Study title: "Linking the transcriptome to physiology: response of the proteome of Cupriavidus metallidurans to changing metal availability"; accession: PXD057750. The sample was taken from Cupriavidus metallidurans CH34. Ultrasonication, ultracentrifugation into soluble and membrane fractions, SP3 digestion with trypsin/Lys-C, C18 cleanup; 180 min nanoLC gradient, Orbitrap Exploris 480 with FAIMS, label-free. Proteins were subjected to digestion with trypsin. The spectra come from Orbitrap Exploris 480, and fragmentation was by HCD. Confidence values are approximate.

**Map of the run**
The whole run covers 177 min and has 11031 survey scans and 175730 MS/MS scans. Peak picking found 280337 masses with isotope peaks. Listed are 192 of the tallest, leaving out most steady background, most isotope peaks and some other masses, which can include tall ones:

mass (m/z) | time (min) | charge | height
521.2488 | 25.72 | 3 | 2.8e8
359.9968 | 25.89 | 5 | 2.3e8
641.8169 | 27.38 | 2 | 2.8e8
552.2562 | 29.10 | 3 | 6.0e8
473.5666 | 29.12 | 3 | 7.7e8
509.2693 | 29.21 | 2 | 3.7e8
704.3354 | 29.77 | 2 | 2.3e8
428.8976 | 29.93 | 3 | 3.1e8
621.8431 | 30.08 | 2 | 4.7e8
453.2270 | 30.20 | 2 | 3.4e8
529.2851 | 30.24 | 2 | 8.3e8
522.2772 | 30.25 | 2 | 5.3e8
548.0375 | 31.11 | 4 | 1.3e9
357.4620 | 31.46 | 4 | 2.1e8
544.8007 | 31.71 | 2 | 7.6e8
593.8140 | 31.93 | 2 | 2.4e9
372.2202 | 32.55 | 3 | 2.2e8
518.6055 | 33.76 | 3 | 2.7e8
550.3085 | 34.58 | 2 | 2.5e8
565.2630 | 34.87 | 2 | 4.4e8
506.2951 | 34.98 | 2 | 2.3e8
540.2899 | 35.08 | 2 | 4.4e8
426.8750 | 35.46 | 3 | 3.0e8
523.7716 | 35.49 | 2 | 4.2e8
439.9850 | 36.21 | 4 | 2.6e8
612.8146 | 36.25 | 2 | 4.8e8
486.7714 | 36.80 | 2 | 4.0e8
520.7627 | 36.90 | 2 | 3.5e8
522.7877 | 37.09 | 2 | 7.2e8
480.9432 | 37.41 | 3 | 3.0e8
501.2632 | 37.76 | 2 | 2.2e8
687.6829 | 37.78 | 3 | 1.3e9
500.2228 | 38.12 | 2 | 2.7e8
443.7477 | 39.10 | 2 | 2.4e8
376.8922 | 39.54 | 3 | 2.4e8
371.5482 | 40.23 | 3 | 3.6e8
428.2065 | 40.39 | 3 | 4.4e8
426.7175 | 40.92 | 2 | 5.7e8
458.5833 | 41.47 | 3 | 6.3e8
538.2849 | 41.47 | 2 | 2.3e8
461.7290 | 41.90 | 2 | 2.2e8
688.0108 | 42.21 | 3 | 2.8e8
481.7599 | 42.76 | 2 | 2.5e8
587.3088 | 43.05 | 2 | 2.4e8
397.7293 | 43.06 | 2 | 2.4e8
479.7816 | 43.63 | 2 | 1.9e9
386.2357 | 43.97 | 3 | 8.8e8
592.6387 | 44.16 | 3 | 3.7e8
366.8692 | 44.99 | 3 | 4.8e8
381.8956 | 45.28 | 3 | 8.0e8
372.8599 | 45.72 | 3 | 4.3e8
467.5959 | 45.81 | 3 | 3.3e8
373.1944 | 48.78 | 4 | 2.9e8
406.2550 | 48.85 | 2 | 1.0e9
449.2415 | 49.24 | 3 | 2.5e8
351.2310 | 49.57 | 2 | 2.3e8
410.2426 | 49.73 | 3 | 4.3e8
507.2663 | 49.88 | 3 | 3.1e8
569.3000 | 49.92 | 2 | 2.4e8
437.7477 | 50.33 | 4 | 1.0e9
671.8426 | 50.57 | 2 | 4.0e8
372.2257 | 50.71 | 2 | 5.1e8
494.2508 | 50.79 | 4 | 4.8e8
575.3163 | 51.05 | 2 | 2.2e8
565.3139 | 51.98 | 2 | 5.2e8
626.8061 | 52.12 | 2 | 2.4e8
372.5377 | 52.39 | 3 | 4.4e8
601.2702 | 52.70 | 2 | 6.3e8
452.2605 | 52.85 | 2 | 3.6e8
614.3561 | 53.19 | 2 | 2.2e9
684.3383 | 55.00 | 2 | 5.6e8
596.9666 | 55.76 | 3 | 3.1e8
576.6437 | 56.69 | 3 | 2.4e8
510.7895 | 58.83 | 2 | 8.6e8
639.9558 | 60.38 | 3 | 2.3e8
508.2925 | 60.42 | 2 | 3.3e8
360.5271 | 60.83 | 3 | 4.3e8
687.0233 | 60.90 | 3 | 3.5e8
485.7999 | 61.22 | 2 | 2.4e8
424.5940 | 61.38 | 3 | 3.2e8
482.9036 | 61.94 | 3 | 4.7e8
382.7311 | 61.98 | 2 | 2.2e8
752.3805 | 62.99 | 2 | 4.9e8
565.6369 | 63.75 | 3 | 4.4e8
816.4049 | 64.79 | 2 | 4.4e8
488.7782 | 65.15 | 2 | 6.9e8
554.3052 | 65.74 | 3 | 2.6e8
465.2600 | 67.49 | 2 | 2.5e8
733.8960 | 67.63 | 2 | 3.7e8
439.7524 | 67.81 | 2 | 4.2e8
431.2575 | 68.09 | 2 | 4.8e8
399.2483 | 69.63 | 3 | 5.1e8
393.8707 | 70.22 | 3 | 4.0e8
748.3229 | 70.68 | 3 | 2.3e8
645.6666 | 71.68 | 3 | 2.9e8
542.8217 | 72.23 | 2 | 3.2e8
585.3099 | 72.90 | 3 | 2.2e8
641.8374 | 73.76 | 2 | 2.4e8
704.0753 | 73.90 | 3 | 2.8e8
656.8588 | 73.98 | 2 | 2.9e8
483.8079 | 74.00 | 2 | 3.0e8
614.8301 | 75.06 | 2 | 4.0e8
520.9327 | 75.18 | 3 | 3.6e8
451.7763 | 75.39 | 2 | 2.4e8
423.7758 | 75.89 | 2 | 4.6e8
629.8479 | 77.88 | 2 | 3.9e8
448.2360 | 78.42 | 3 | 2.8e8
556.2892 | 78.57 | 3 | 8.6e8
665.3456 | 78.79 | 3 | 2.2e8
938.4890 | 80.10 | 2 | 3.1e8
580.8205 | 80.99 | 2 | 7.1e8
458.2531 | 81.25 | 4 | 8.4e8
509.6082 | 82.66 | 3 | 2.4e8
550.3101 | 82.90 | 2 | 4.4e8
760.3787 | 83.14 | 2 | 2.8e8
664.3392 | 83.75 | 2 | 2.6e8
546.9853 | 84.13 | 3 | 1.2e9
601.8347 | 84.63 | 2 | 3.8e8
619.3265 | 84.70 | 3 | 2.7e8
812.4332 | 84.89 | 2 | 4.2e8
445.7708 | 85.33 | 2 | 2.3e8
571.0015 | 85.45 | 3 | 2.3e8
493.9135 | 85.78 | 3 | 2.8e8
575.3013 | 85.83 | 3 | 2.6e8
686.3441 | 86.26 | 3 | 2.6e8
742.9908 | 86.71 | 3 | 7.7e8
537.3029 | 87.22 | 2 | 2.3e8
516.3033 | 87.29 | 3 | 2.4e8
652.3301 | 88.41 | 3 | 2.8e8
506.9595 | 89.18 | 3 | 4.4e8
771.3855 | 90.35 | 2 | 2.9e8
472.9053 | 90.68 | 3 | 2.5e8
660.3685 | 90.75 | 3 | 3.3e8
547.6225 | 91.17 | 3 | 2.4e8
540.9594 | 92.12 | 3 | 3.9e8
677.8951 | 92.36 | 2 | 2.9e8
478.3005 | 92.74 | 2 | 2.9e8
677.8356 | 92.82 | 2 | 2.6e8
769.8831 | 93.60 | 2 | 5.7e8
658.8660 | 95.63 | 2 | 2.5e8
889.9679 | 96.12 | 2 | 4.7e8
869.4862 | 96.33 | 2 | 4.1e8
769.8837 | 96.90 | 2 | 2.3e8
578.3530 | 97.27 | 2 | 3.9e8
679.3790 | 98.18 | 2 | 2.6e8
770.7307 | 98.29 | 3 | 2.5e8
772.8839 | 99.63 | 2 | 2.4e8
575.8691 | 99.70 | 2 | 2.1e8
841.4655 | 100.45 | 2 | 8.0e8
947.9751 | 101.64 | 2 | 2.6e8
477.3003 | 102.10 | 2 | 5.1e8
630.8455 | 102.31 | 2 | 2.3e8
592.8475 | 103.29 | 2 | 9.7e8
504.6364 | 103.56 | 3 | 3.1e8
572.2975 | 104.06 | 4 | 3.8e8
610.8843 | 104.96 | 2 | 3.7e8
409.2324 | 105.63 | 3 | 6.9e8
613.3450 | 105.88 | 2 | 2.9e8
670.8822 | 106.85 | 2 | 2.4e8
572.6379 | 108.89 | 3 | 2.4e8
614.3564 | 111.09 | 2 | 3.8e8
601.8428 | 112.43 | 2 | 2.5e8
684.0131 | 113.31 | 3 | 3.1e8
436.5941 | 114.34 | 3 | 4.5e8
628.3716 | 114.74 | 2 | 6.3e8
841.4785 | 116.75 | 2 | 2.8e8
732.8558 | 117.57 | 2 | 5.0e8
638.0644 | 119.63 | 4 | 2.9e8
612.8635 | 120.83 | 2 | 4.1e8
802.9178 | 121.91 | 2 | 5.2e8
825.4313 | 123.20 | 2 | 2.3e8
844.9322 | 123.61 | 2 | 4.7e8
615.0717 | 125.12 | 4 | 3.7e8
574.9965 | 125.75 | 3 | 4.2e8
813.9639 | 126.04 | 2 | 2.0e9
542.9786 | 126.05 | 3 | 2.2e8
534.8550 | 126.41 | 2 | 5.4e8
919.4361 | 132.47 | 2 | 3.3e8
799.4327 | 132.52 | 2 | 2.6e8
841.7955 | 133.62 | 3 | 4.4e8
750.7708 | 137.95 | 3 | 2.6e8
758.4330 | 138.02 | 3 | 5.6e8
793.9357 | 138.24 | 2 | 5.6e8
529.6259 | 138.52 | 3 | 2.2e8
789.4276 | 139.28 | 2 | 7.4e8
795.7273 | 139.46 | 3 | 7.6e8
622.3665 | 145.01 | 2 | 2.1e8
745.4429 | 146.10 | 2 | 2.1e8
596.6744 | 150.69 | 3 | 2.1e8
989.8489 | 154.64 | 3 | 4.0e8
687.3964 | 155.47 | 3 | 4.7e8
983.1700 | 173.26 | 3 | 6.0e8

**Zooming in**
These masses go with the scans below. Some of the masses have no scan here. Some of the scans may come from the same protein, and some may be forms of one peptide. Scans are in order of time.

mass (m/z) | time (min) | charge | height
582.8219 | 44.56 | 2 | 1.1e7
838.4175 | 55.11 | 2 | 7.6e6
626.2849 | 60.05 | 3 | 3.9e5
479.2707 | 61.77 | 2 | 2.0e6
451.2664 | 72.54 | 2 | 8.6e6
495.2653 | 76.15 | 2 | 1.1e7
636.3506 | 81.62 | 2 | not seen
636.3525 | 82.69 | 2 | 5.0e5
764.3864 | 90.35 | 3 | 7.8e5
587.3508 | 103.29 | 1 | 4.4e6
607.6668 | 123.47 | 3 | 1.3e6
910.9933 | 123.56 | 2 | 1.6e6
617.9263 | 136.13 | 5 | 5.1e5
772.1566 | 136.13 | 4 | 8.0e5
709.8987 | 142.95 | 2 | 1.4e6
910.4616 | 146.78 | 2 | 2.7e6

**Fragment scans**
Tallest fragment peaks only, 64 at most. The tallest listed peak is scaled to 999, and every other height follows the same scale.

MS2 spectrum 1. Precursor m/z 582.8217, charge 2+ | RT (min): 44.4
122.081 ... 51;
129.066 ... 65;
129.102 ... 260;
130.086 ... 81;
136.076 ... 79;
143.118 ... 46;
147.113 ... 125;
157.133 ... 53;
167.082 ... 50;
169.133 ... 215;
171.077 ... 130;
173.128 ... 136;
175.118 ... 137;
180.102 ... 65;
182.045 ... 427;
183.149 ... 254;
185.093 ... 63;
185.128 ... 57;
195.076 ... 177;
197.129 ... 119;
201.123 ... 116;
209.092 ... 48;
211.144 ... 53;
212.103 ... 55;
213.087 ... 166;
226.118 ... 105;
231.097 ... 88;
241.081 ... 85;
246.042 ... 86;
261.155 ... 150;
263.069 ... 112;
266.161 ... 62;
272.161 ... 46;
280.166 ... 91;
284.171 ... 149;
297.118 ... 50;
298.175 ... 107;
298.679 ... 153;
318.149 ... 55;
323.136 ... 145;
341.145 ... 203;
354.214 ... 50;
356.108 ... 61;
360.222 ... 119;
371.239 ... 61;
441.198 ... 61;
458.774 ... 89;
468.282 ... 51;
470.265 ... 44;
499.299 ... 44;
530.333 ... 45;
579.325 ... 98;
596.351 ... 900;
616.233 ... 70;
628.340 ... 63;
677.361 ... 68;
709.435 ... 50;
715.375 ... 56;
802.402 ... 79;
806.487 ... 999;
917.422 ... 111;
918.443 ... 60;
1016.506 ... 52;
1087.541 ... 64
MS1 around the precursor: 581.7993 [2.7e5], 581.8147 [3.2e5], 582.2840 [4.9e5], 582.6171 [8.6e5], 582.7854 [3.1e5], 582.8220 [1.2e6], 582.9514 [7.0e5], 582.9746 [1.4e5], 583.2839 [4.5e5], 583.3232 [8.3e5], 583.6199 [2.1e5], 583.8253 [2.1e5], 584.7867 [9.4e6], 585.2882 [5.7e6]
Putative peptide: ETQPIPGAPVR
Assignment confidence: very high
Assigned peaks: {"175.118": "y1", "213.087": "b2-H2O", "226.118": "int. PGA", "231.097": "b2", "298.679": "y6^2+", "341.145": "b3-H2O", "354.214": "y3-NH3", "371.239": "y3", "499.299": "y5", "579.325": "y6-NH3", "596.351": "y6", "709.435": "y7", "806.487": "y8"}

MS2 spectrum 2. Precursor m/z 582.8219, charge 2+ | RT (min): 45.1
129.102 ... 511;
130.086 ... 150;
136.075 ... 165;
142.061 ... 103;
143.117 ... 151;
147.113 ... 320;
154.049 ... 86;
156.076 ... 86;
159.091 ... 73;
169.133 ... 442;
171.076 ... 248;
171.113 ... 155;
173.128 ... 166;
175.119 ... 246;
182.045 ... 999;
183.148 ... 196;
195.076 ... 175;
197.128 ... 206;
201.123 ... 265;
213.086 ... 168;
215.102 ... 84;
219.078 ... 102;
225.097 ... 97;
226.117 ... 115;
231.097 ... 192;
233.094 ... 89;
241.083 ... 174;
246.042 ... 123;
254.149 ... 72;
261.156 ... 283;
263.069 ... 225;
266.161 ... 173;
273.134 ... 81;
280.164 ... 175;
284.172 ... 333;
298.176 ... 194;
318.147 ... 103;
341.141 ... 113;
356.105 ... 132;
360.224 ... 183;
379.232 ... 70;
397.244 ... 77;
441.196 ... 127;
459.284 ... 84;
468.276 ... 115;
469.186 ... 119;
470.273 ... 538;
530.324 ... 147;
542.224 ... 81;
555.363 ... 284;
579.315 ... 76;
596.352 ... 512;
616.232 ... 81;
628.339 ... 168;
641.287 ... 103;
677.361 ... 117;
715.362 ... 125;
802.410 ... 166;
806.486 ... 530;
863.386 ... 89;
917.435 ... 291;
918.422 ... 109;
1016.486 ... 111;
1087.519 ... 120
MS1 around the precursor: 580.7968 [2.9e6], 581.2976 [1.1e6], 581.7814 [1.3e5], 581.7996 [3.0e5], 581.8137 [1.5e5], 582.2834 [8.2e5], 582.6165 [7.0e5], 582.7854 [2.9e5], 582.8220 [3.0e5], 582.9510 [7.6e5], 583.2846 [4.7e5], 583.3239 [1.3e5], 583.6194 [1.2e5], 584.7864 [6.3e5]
The same precursor as scan 1. Shared peaks include scan 1's b2, y1, y6 and y8.
Putative peptide: ETQPIPGAPVR
Assignment confidence: moderate
Assigned peaks: {"175.119": "y1", "213.086": "b2-H2O", "231.097": "b2", "341.141": "b3-H2O", "579.315": "y6-NH3", "596.352": "y6", "806.486": "y8"}

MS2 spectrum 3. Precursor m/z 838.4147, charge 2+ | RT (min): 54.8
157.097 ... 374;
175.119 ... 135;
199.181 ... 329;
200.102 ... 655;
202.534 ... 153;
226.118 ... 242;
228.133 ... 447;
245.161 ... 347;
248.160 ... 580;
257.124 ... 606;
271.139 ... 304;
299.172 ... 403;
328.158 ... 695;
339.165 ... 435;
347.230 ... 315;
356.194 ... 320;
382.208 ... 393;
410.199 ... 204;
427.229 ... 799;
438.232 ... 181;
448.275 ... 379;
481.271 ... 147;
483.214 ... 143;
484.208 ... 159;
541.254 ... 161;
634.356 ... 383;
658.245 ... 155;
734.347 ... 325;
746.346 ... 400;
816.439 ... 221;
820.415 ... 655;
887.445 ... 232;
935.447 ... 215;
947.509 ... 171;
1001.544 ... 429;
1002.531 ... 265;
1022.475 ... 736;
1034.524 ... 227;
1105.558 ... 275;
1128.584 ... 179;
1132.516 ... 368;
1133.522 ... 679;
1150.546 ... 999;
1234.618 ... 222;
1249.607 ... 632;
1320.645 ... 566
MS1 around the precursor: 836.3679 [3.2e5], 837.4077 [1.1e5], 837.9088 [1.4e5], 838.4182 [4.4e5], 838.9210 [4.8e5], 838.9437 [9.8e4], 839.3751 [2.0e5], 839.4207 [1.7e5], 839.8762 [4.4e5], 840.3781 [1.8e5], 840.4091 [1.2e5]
Putative peptide: VGAQAVQSDGEWTVTK
Assignment confidence: very high
Assigned peaks: {"157.097": "b2", "200.102": "int. AQ", "228.133": "b3", "248.160": "y2", "257.124": "int. GAQ", "271.139": "int. AQA", "299.172": "int. QAV", "339.165": "b4-NH3", "347.230": "y3", "356.194": "b4", "410.199": "b5-NH3", "427.229": "b5", "448.275": "y4", "634.356": "y5", "820.415": "y7", "935.447": "y8", "1022.475": "y9", "1132.516": "y10-H2O", "1133.522": "y10-NH3", "1150.546": "y10", "1249.607": "y11", "1320.645": "y12"}

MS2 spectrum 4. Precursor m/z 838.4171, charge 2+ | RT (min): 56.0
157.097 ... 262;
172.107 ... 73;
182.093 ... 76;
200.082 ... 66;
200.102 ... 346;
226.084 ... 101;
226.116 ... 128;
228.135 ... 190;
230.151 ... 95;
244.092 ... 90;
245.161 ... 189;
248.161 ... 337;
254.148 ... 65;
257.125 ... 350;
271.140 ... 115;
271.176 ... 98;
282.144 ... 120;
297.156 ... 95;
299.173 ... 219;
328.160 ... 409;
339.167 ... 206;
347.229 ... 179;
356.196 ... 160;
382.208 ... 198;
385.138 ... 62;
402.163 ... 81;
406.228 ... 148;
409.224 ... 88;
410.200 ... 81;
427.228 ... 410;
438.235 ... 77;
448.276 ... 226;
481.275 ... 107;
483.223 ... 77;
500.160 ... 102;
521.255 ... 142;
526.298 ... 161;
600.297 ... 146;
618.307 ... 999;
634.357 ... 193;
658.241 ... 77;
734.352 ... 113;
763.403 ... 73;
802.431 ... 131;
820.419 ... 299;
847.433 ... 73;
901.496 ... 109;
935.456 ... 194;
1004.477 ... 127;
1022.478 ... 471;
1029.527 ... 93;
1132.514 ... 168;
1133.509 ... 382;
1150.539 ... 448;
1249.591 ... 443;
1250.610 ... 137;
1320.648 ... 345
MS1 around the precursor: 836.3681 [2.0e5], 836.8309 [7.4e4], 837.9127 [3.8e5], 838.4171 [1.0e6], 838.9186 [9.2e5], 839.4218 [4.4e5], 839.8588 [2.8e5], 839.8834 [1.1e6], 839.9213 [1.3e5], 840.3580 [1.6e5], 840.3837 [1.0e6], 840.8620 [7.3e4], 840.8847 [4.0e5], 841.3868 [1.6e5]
Same precursor as scan 3. The peaks in common include that scan's y4, y5, y7, y8, y9, y10, y11 and y12.
Putative peptide: VGAQAVQSDGEWTVTK
Assignment confidence: very high
Assigned peaks: {"157.097": "b2", "172.107": "int. AQ-CO", "200.102": "int. AQ", "228.135": "b3", "230.151": "y2-H2O", "248.161": "y2", "257.125": "int. GAQ", "271.140": "int. AQA", "299.173": "int. QAV", "328.160": "int. GAQA", "339.167": "b4-NH3", "347.229": "y3", "356.196": "b4", "409.224": "b5-H2O", "410.200": "b5-NH3", "427.228": "b5", "448.276": "y4", "526.298": "b6", "634.357": "y5", "763.403": "y6", "820.419": "y7", "935.456": "y8", "1004.477": "y9-H2O", "1022.478": "y9", "1132.514": "y10-H2O", "1133.509": "y10-NH3", "1150.539": "y10", "1249.591": "y11", "1320.648": "y12"}

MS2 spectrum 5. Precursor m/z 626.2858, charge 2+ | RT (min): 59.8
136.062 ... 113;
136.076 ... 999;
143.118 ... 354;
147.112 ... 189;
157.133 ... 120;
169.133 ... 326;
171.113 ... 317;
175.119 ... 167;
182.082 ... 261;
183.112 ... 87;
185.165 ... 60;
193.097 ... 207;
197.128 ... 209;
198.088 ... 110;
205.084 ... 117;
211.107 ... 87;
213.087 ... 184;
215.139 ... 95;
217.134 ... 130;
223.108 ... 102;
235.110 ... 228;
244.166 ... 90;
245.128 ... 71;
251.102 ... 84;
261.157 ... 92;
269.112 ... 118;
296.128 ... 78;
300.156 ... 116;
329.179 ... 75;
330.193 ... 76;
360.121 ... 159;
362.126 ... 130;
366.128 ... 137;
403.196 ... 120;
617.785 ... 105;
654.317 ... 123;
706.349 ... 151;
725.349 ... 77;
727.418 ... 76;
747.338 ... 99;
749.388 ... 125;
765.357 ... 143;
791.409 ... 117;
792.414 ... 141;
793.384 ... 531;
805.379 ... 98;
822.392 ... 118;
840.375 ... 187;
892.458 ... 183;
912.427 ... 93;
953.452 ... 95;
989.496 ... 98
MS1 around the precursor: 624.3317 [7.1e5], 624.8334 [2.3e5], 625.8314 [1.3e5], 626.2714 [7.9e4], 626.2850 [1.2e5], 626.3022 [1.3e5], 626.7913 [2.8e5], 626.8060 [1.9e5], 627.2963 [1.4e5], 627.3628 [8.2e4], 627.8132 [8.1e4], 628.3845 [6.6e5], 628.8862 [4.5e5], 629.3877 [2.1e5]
Putative peptide: no confident match

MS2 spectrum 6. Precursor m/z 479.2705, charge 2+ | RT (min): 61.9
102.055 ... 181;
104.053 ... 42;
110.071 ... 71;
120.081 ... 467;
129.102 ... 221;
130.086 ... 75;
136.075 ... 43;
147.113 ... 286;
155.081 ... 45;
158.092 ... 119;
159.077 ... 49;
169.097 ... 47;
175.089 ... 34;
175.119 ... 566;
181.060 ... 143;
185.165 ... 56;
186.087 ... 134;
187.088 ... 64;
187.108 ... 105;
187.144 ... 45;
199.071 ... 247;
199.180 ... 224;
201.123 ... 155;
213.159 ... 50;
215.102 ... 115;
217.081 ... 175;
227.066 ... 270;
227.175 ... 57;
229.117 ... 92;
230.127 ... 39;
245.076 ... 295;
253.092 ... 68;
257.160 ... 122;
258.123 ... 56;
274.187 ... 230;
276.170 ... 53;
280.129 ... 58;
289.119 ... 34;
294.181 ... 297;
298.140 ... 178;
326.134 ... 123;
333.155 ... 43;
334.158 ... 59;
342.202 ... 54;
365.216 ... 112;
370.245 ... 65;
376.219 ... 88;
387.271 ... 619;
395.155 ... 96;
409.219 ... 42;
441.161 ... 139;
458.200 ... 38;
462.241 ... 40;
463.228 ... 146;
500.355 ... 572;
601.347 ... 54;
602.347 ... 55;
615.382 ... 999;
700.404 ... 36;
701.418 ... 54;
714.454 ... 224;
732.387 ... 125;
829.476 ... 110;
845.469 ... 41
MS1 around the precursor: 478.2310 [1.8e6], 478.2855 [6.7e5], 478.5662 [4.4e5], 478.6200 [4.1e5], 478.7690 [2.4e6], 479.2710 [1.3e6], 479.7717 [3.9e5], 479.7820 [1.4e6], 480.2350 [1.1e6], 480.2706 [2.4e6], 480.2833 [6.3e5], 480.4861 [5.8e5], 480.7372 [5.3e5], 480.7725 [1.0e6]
Putative peptide: AGDVDLLVR
Assignment confidence: very high
Assigned peaks: {"158.092": "y1-NH3", "175.119": "y1", "257.160": "y2-NH3", "274.187": "y2", "342.202": "int. DLL", "370.245": "y3-NH3", "387.271": "y3", "500.355": "y4", "615.382": "y5", "714.454": "y6", "829.476": "y7"}

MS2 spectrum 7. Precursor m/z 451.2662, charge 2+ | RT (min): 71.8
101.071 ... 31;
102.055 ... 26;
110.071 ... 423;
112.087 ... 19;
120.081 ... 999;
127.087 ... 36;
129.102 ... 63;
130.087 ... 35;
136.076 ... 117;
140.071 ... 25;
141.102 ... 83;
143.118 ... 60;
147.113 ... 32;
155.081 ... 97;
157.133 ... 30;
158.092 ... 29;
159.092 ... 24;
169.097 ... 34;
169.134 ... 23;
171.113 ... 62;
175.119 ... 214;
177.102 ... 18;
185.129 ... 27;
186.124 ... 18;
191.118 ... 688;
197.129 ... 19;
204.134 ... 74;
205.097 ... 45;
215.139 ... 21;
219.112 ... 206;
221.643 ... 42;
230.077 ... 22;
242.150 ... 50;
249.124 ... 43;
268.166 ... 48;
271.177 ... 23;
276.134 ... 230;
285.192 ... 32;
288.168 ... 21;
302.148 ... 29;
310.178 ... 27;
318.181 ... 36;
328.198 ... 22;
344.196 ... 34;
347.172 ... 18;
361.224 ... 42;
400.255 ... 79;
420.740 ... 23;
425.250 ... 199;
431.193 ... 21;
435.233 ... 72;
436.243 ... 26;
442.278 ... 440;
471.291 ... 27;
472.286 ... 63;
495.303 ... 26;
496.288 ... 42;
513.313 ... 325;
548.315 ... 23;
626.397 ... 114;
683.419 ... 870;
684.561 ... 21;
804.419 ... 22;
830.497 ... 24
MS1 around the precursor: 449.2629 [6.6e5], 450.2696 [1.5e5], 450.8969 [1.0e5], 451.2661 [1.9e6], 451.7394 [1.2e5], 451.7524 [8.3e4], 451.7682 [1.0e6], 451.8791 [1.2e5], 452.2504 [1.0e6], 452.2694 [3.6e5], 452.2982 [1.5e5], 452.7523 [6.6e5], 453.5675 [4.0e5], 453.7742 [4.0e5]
Putative peptide: AFGLAPGLR
Assignment confidence: very high
Assigned peaks: {"112.087": "imm(R-NH3)", "120.081": "imm(F)", "127.087": "int. PG-CO", "141.102": "int. AP-CO", "143.118": "int. GL-CO", "155.081": "int. PG", "157.133": "int. LA-CO", "158.092": "y1-NH3", "169.097": "int. AP", "171.113": "int. GL", "175.119": "y1", "177.102": "int. FG-CO", "185.129": "int. LA", "191.118": "a2", "205.097": "int. FG", "219.112": "b2", "221.643": "y4^2+", "242.150": "int. GLA", "268.166": "int. PGL", "271.177": "y2-NH3", "276.134": "b3", "318.181": "int. FGL", "328.198": "y3-NH3", "425.250": "y4-NH3", "442.278": "y4", "496.288": "y5-NH3", "513.313": "y5", "626.397": "y6", "683.419": "y7", "830.497": "y8"}

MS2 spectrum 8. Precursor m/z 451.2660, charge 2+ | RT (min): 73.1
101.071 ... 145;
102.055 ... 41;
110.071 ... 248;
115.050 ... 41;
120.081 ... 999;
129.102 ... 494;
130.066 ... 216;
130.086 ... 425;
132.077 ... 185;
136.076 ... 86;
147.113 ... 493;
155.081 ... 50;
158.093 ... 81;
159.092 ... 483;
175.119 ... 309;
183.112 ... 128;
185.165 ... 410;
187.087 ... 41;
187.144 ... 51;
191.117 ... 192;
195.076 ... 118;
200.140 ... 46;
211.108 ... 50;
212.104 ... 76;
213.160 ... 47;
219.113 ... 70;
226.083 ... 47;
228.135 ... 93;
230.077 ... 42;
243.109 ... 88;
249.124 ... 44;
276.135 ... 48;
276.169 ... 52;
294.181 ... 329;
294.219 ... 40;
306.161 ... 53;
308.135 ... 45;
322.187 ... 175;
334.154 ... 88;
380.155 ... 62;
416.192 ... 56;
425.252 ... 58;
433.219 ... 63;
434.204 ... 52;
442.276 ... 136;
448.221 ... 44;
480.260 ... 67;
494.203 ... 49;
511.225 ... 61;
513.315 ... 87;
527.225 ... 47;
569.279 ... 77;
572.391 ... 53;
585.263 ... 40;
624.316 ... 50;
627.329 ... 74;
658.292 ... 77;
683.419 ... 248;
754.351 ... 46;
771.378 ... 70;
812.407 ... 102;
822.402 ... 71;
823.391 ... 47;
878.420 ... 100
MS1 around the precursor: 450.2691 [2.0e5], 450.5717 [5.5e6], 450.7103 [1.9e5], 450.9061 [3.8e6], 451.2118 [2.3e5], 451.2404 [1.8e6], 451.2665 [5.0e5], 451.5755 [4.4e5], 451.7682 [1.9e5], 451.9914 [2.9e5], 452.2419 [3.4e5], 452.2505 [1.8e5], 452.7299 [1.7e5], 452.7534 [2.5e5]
The same precursor as scan 7. Shared peaks include scan 7's b2, b3, y1, y4, y5 and y7.
Putative peptide: AFGLAPGLR
Assignment confidence: very high
Assigned peaks: {"120.081": "imm(F)", "158.093": "y1-NH3", "175.119": "y1", "191.117": "a2", "219.113": "b2", "276.135": "b3", "425.252": "y4-NH3", "442.276": "y4", "513.315": "y5", "683.419": "y7"}

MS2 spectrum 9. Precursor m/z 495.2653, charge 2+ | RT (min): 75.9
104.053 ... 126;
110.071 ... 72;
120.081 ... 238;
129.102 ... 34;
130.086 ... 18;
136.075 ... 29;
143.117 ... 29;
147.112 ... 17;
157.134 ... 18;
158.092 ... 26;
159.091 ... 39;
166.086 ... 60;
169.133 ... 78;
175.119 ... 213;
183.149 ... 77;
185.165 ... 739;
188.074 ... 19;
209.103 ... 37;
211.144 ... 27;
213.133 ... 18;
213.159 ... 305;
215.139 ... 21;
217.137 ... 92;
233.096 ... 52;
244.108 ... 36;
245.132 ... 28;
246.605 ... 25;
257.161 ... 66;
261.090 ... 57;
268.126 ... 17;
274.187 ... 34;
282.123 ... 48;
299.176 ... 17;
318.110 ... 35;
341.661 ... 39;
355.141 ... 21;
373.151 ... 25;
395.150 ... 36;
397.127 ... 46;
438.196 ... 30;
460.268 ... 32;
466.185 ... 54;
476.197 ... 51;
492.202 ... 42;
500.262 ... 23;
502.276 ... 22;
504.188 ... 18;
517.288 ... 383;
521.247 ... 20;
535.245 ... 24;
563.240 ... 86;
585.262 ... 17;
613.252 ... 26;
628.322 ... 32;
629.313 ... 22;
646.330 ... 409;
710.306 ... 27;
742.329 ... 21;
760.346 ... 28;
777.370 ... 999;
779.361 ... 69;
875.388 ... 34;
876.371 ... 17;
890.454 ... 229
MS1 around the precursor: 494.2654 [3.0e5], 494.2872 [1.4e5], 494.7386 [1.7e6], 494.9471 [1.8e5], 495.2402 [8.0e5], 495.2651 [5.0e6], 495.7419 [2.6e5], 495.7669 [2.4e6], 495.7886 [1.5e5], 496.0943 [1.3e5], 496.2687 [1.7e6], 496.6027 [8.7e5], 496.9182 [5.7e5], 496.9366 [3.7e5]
Putative peptide: VLMEGWVR
Assignment confidence: very high
Assigned peaks: {"104.053": "imm(M)", "158.092": "y1-NH3", "159.091": "imm(W)", "175.119": "y1", "185.165": "a2", "213.159": "b2", "217.137": "int. LM-CO", "233.096": "int. ME-CO", "244.108": "int. GW", "245.132": "int. LM", "257.161": "y2-NH3", "261.090": "int. ME", "274.187": "y2", "318.110": "int. MEG", "355.141": "int. EGW-H2O", "373.151": "int. EGW", "460.268": "y3", "500.262": "y4-NH3", "504.188": "int. MEGW", "517.288": "y4", "628.322": "y5-H2O", "646.330": "y5", "760.346": "y6-NH3", "777.370": "y6", "890.454": "y7"}

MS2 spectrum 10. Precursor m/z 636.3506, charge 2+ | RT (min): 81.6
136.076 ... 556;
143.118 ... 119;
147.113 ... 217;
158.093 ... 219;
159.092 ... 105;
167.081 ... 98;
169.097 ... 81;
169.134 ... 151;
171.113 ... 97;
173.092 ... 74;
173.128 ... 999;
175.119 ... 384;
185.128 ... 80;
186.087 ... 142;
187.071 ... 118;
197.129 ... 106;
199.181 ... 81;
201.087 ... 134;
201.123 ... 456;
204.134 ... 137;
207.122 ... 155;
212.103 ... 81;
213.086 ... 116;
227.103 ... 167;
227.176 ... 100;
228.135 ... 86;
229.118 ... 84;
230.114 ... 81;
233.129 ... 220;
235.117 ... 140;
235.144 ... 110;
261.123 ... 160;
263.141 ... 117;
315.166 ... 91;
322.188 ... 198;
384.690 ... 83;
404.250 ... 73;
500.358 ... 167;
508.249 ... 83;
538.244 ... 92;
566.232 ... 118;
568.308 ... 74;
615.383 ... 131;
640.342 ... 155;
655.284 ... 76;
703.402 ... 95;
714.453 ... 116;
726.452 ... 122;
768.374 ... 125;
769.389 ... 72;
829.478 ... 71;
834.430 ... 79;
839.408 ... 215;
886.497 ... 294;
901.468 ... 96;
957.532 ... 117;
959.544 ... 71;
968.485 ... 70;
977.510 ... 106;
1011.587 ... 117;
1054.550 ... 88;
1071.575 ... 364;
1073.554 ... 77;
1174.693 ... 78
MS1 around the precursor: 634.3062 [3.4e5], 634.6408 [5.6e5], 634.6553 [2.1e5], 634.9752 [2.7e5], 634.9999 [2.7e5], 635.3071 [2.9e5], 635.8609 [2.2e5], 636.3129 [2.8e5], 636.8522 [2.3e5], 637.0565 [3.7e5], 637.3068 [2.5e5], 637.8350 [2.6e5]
Compared with scan 6, this peptide measures about 314.16 Da heavier. Recurring here: scan 6's y1, y4, y5, y6 and y7.
Putative peptide: TVNAGDVDLLVR
Assignment confidence: very high
Assigned peaks: {"158.093": "y1-NH3", "173.128": "a2", "175.119": "y1", "201.123": "b2", "315.166": "b3", "500.358": "y4", "615.383": "y5", "714.453": "y6", "829.478": "y7", "886.497": "y8", "957.532": "y9", "1054.550": "y10-NH3", "1071.575": "y10"}

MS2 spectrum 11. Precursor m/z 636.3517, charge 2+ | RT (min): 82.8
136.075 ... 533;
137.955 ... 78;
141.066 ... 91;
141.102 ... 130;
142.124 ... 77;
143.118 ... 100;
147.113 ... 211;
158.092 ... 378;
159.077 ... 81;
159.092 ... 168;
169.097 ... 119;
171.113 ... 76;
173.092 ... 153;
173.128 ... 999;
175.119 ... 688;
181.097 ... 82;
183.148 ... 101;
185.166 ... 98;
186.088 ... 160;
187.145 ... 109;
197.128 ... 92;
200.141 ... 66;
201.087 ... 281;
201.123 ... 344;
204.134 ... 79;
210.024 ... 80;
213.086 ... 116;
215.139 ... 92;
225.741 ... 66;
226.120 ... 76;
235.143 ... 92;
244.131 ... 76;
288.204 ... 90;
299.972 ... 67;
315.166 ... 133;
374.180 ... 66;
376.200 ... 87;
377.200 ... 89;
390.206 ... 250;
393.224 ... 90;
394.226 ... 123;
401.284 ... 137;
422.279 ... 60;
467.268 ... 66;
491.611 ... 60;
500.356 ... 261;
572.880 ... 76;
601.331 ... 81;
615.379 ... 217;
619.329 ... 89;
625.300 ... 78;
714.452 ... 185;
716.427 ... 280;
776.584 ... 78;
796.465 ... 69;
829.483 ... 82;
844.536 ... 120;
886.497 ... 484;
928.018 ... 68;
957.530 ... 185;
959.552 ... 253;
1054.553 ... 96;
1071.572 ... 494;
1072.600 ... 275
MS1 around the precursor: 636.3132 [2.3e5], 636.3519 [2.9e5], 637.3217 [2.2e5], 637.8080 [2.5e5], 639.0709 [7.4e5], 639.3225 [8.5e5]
The same precursor as scan 10. The peaks in common include that scan's y1, y4, y5, y6, y7, y8, y9 and y10.
Putative peptide: TVNAGDVDLLVR
Assignment confidence: very high
Assigned peaks: {"158.092": "y1-NH3", "173.128": "a2", "175.119": "y1", "186.088": "int. NA", "201.123": "b2", "315.166": "b3", "500.356": "y4", "615.379": "y5", "714.452": "y6", "829.483": "y7", "886.497": "y8", "957.530": "y9", "1054.553": "y10-NH3", "1071.572": "y10"}

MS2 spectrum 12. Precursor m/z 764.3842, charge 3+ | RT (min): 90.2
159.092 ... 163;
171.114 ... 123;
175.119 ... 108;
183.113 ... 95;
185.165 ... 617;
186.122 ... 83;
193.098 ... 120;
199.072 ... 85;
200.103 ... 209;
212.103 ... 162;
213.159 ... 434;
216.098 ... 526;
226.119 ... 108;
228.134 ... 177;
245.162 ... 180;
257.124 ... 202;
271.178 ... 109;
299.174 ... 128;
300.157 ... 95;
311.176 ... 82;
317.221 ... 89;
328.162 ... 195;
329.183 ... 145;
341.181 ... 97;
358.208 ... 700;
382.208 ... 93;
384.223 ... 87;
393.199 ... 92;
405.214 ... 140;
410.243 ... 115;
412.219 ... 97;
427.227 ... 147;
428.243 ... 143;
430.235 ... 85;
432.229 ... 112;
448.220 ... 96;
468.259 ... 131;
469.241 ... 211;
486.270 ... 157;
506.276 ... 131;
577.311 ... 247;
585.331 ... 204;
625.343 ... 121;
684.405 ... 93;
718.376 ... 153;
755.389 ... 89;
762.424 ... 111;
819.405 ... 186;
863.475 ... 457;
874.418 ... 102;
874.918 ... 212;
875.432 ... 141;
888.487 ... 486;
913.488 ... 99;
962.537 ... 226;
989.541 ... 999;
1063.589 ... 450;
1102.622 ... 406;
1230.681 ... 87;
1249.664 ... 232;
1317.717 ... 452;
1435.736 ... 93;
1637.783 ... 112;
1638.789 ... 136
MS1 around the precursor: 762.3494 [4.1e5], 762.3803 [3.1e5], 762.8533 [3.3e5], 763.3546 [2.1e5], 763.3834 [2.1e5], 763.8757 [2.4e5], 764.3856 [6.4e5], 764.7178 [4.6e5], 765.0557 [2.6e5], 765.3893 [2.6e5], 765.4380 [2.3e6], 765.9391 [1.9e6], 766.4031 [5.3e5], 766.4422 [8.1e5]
Compared with scan 4, the neutral mass is about 615.31 Da heavier. Recurring here: scan 4's b3 and b5. Shifted by that mass: scan 4's y2 to 863.475 (y7 here), y3 to 962.537 (y8 here), y4 to 1063.589 (y9 here), y5 to 1249.664 (y10 here), y7 to 1435.736 (y12 here).
Putative peptide: VGAQAVQSDGEWTVTK[Carbamidomethyl]AIMSR
Assignment confidence: high
Assigned peaks: {"159.092": "imm(W)", "175.119": "y1", "228.134": "b3", "257.124": "int. GAQ", "328.162": "int. GAQA", "358.208": "int. TK[Carbamidomethyl]A", "393.199": "y3", "427.227": "b5", "506.276": "y4", "577.311": "y5", "625.343": "y10^2+", "718.376": "y12^2+", "762.424": "y6", "819.405": "y14^2+", "863.475": "y7", "874.418": "y15-H2O^2+", "874.918": "y15-NH3^2+", "962.537": "y8", "1063.589": "y9", "1249.664": "y10", "1435.736": "y12", "1637.783": "y14", "1638.789": "y14 13C"}

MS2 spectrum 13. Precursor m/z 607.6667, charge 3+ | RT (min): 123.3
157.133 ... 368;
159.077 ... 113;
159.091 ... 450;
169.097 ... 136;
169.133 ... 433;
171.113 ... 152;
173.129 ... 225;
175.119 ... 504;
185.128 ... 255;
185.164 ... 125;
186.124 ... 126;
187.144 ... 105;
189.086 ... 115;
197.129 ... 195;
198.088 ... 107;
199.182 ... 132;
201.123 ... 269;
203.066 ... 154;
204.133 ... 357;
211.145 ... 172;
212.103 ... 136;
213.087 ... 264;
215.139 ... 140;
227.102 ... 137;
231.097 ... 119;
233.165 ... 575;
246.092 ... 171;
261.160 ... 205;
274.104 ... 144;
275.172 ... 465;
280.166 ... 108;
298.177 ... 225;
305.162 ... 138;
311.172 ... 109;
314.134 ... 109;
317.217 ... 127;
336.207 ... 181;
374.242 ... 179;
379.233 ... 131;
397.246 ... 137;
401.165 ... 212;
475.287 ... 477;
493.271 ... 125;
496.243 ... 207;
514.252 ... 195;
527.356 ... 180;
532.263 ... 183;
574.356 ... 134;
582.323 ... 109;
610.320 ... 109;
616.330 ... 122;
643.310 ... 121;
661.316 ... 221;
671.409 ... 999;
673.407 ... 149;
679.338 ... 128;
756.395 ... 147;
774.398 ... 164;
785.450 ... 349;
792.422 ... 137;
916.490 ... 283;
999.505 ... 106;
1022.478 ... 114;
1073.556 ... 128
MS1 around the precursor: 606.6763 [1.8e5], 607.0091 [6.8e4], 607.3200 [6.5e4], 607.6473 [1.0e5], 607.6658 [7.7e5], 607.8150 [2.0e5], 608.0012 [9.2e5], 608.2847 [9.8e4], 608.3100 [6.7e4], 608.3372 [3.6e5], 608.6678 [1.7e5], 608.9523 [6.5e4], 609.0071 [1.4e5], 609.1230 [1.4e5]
Putative peptide: IFSTETLLMNPVTVAGK
Assignment confidence: very high
Assigned peaks: {"186.124": "y2-H2O", "204.133": "y2", "233.165": "a2", "261.160": "b2", "275.172": "y3", "280.166": "int. PVT-H2O", "298.177": "int. PVT", "311.172": "int. NPV", "336.207": "y7^2+", "374.242": "y4", "397.246": "int. PVTV", "475.287": "y5", "574.356": "y6", "661.316": "b6-H2O", "671.409": "y7", "679.338": "b6", "774.398": "b7-H2O", "785.450": "y8", "792.422": "b7", "916.490": "y9"}

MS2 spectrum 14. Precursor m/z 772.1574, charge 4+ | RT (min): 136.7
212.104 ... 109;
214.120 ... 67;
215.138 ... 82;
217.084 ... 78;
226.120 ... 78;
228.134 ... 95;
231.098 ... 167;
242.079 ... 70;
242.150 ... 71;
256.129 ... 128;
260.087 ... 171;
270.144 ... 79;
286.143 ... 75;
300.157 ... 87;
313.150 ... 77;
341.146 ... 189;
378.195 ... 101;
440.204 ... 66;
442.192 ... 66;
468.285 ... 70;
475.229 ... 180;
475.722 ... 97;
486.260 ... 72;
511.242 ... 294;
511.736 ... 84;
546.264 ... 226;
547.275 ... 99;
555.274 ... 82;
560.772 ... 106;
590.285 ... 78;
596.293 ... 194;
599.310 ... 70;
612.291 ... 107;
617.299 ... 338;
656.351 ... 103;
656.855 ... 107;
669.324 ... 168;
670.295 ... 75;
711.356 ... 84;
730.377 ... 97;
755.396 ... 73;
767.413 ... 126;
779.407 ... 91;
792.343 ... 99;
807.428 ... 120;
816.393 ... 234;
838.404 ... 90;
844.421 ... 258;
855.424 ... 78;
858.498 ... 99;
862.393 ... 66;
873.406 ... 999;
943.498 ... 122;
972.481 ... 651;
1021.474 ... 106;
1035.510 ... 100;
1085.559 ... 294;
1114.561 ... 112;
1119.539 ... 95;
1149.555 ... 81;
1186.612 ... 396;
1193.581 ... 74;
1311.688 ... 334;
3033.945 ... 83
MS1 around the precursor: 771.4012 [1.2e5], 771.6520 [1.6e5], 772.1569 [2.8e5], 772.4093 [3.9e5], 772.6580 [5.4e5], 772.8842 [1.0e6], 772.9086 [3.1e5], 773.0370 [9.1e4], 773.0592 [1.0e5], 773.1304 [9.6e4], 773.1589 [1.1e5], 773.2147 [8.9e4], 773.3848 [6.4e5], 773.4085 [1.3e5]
Putative peptide: LHHAMMGTAAVAIGTAAAVPGTLVNLAAGGGER
Assignment confidence: high
Assigned peaks: {"214.120": "int. AAA", "242.150": "int. AAV", "256.129": "int. PGT", "440.204": "b8^2+", "468.285": "int. PGTLV", "475.229": "y5", "475.722": "b9^2+", "511.242": "b10^2+", "546.264": "y6", "560.772": "b11^2+", "590.285": "b5", "596.293": "b12^2+", "599.310": "y13-NH3^2+", "617.299": "y7", "656.351": "y14^2+", "656.855": "y14^2+ 13C", "730.377": "y8", "844.421": "y9", "943.498": "y10", "1021.474": "b10", "1311.688": "y14"}
Apparently also in the isolation window: GDSVTLVGFGSFSSGK (2+), giving b3 260.087, y7 669.324, y8 816.393, y9 873.406, y10 972.481, y11 1085.559, y12 1186.612

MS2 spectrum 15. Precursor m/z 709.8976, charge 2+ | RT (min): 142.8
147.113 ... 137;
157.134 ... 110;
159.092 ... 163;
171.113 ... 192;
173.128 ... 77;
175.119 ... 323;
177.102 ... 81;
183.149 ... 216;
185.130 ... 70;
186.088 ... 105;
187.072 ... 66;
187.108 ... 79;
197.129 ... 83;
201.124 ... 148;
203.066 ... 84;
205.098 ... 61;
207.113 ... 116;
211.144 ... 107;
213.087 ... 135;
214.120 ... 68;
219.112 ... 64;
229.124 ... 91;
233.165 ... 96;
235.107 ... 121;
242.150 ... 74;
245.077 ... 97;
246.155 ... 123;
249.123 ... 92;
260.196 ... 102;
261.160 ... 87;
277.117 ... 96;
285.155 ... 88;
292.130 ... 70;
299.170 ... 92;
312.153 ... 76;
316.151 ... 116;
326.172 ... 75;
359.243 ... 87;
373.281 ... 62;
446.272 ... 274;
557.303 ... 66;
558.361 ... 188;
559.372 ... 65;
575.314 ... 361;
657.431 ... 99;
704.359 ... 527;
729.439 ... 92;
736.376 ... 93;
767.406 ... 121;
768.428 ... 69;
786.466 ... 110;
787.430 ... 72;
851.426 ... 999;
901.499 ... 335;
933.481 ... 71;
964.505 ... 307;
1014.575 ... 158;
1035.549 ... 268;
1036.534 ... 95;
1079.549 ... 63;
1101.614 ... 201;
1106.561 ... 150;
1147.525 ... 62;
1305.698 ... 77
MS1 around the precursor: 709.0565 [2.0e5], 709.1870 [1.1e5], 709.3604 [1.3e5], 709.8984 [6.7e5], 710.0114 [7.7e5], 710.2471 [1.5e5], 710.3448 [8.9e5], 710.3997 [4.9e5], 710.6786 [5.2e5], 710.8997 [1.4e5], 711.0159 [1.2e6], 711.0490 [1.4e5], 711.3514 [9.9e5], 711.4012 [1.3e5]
Putative peptide: LGFSLDEVGQLLK
Assignment confidence: very high
Assigned peaks: {"147.113": "y1", "171.113": "b2", "260.196": "y2", "373.281": "y3", "558.361": "y5", "657.431": "y6", "786.466": "y7", "901.499": "y8", "1014.575": "y9", "1101.614": "y10", "1305.698": "y12"}
Apparently also in the isolation window: SDLQTNESFAALFEESIAR (3+), giving y1 175.119, b2 203.066, y2 246.155, b3 316.151, y4 446.272, y5 575.314, y6 704.359, y7 851.426, y8 964.505, y9 1035.549

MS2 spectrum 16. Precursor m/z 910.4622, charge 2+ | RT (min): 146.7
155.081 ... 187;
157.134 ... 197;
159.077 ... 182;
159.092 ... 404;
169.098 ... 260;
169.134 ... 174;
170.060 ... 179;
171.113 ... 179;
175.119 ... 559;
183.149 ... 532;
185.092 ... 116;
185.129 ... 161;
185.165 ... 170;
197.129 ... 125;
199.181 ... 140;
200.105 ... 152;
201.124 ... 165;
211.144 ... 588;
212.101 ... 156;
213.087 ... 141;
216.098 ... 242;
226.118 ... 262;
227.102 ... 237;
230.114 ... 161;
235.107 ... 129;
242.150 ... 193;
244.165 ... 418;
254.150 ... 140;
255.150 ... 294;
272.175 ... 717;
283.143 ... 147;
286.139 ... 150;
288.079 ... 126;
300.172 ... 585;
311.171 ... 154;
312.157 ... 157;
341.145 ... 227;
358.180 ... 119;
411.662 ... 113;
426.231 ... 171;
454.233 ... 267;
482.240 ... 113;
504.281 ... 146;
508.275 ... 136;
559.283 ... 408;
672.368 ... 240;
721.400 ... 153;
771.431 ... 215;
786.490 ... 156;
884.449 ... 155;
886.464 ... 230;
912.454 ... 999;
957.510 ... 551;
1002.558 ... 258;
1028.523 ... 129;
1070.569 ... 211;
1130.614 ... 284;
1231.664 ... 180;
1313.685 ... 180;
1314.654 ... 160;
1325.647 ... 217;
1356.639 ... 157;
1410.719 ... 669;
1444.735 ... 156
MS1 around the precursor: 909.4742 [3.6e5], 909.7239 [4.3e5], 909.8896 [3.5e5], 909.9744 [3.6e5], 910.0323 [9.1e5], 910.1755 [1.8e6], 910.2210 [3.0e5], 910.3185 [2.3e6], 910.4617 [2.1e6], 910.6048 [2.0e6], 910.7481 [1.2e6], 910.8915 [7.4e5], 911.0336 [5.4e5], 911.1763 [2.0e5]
Putative peptide: unknown

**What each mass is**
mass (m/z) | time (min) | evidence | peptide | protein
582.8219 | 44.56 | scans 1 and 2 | ETQPIPGAPVR | Uncharacterized protein (Q1LR86)
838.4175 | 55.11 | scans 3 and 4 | VGAQAVQSDGEWTVTK | 2-methylaconitate cis-trans isomerase PrpF (Q1LN09)
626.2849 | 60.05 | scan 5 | no label | -
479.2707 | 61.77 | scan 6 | AGDVDLLVR | 2-methylaconitate cis-trans isomerase PrpF (Q1LN09)
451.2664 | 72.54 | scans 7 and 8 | AFGLAPGLR | Uncharacterized protein (Q1LR86)
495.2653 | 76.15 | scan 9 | VLMEGWVR | 2-methylaconitate cis-trans isomerase PrpF (Q1LN09)
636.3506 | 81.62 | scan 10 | TVNAGDVDLLVR | 2-methylaconitate cis-trans isomerase PrpF (Q1LN09)
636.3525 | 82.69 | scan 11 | TVNAGDVDLLVR | 2-methylaconitate cis-trans isomerase PrpF (Q1LN09)
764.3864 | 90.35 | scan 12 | VGAQAVQSDGEWTVTK[Carbamidomethyl]AIMSR | 2-methylaconitate cis-trans isomerase PrpF (Q1LN09)
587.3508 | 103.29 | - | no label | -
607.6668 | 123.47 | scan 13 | IFSTETLLMNPVTVAGK | Uncharacterized protein (Q1LR86)
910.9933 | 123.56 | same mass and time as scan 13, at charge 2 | IFSTETLLMNPVTVAGK | Uncharacterized protein (Q1LR86)
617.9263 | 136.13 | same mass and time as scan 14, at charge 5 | LHHAMMGTAAVAIGTAAAVPGTLVNLAAGGGER | 2-methylaconitate cis-trans isomerase PrpF (Q1LN09)
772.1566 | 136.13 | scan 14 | LHHAMMGTAAVAIGTAAAVPGTLVNLAAGGGER | 2-methylaconitate cis-trans isomerase PrpF (Q1LN09)
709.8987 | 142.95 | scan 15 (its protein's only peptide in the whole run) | LGFSLDEVGQLLK | merR (rests on one peptide)
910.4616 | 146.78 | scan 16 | no label | -

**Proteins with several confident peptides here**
- Scans 1, 7, 8 and 13: 3 peptides of Uncharacterized protein (Rmet_0454, Q1LR86). These scans cover residues 28-38 and 68-93 of its 125 residues. Scan 2 may belong here too.
- Scans 3, 4, 6, 9, 10, 11, 12 and 14: 6 peptides of 2-methylaconitate cis-trans isomerase PrpF (Rmet_1584, Q1LN09). These scans cover residues 296-307, 314-346, 360-380 and 384-391 of its 397 residues.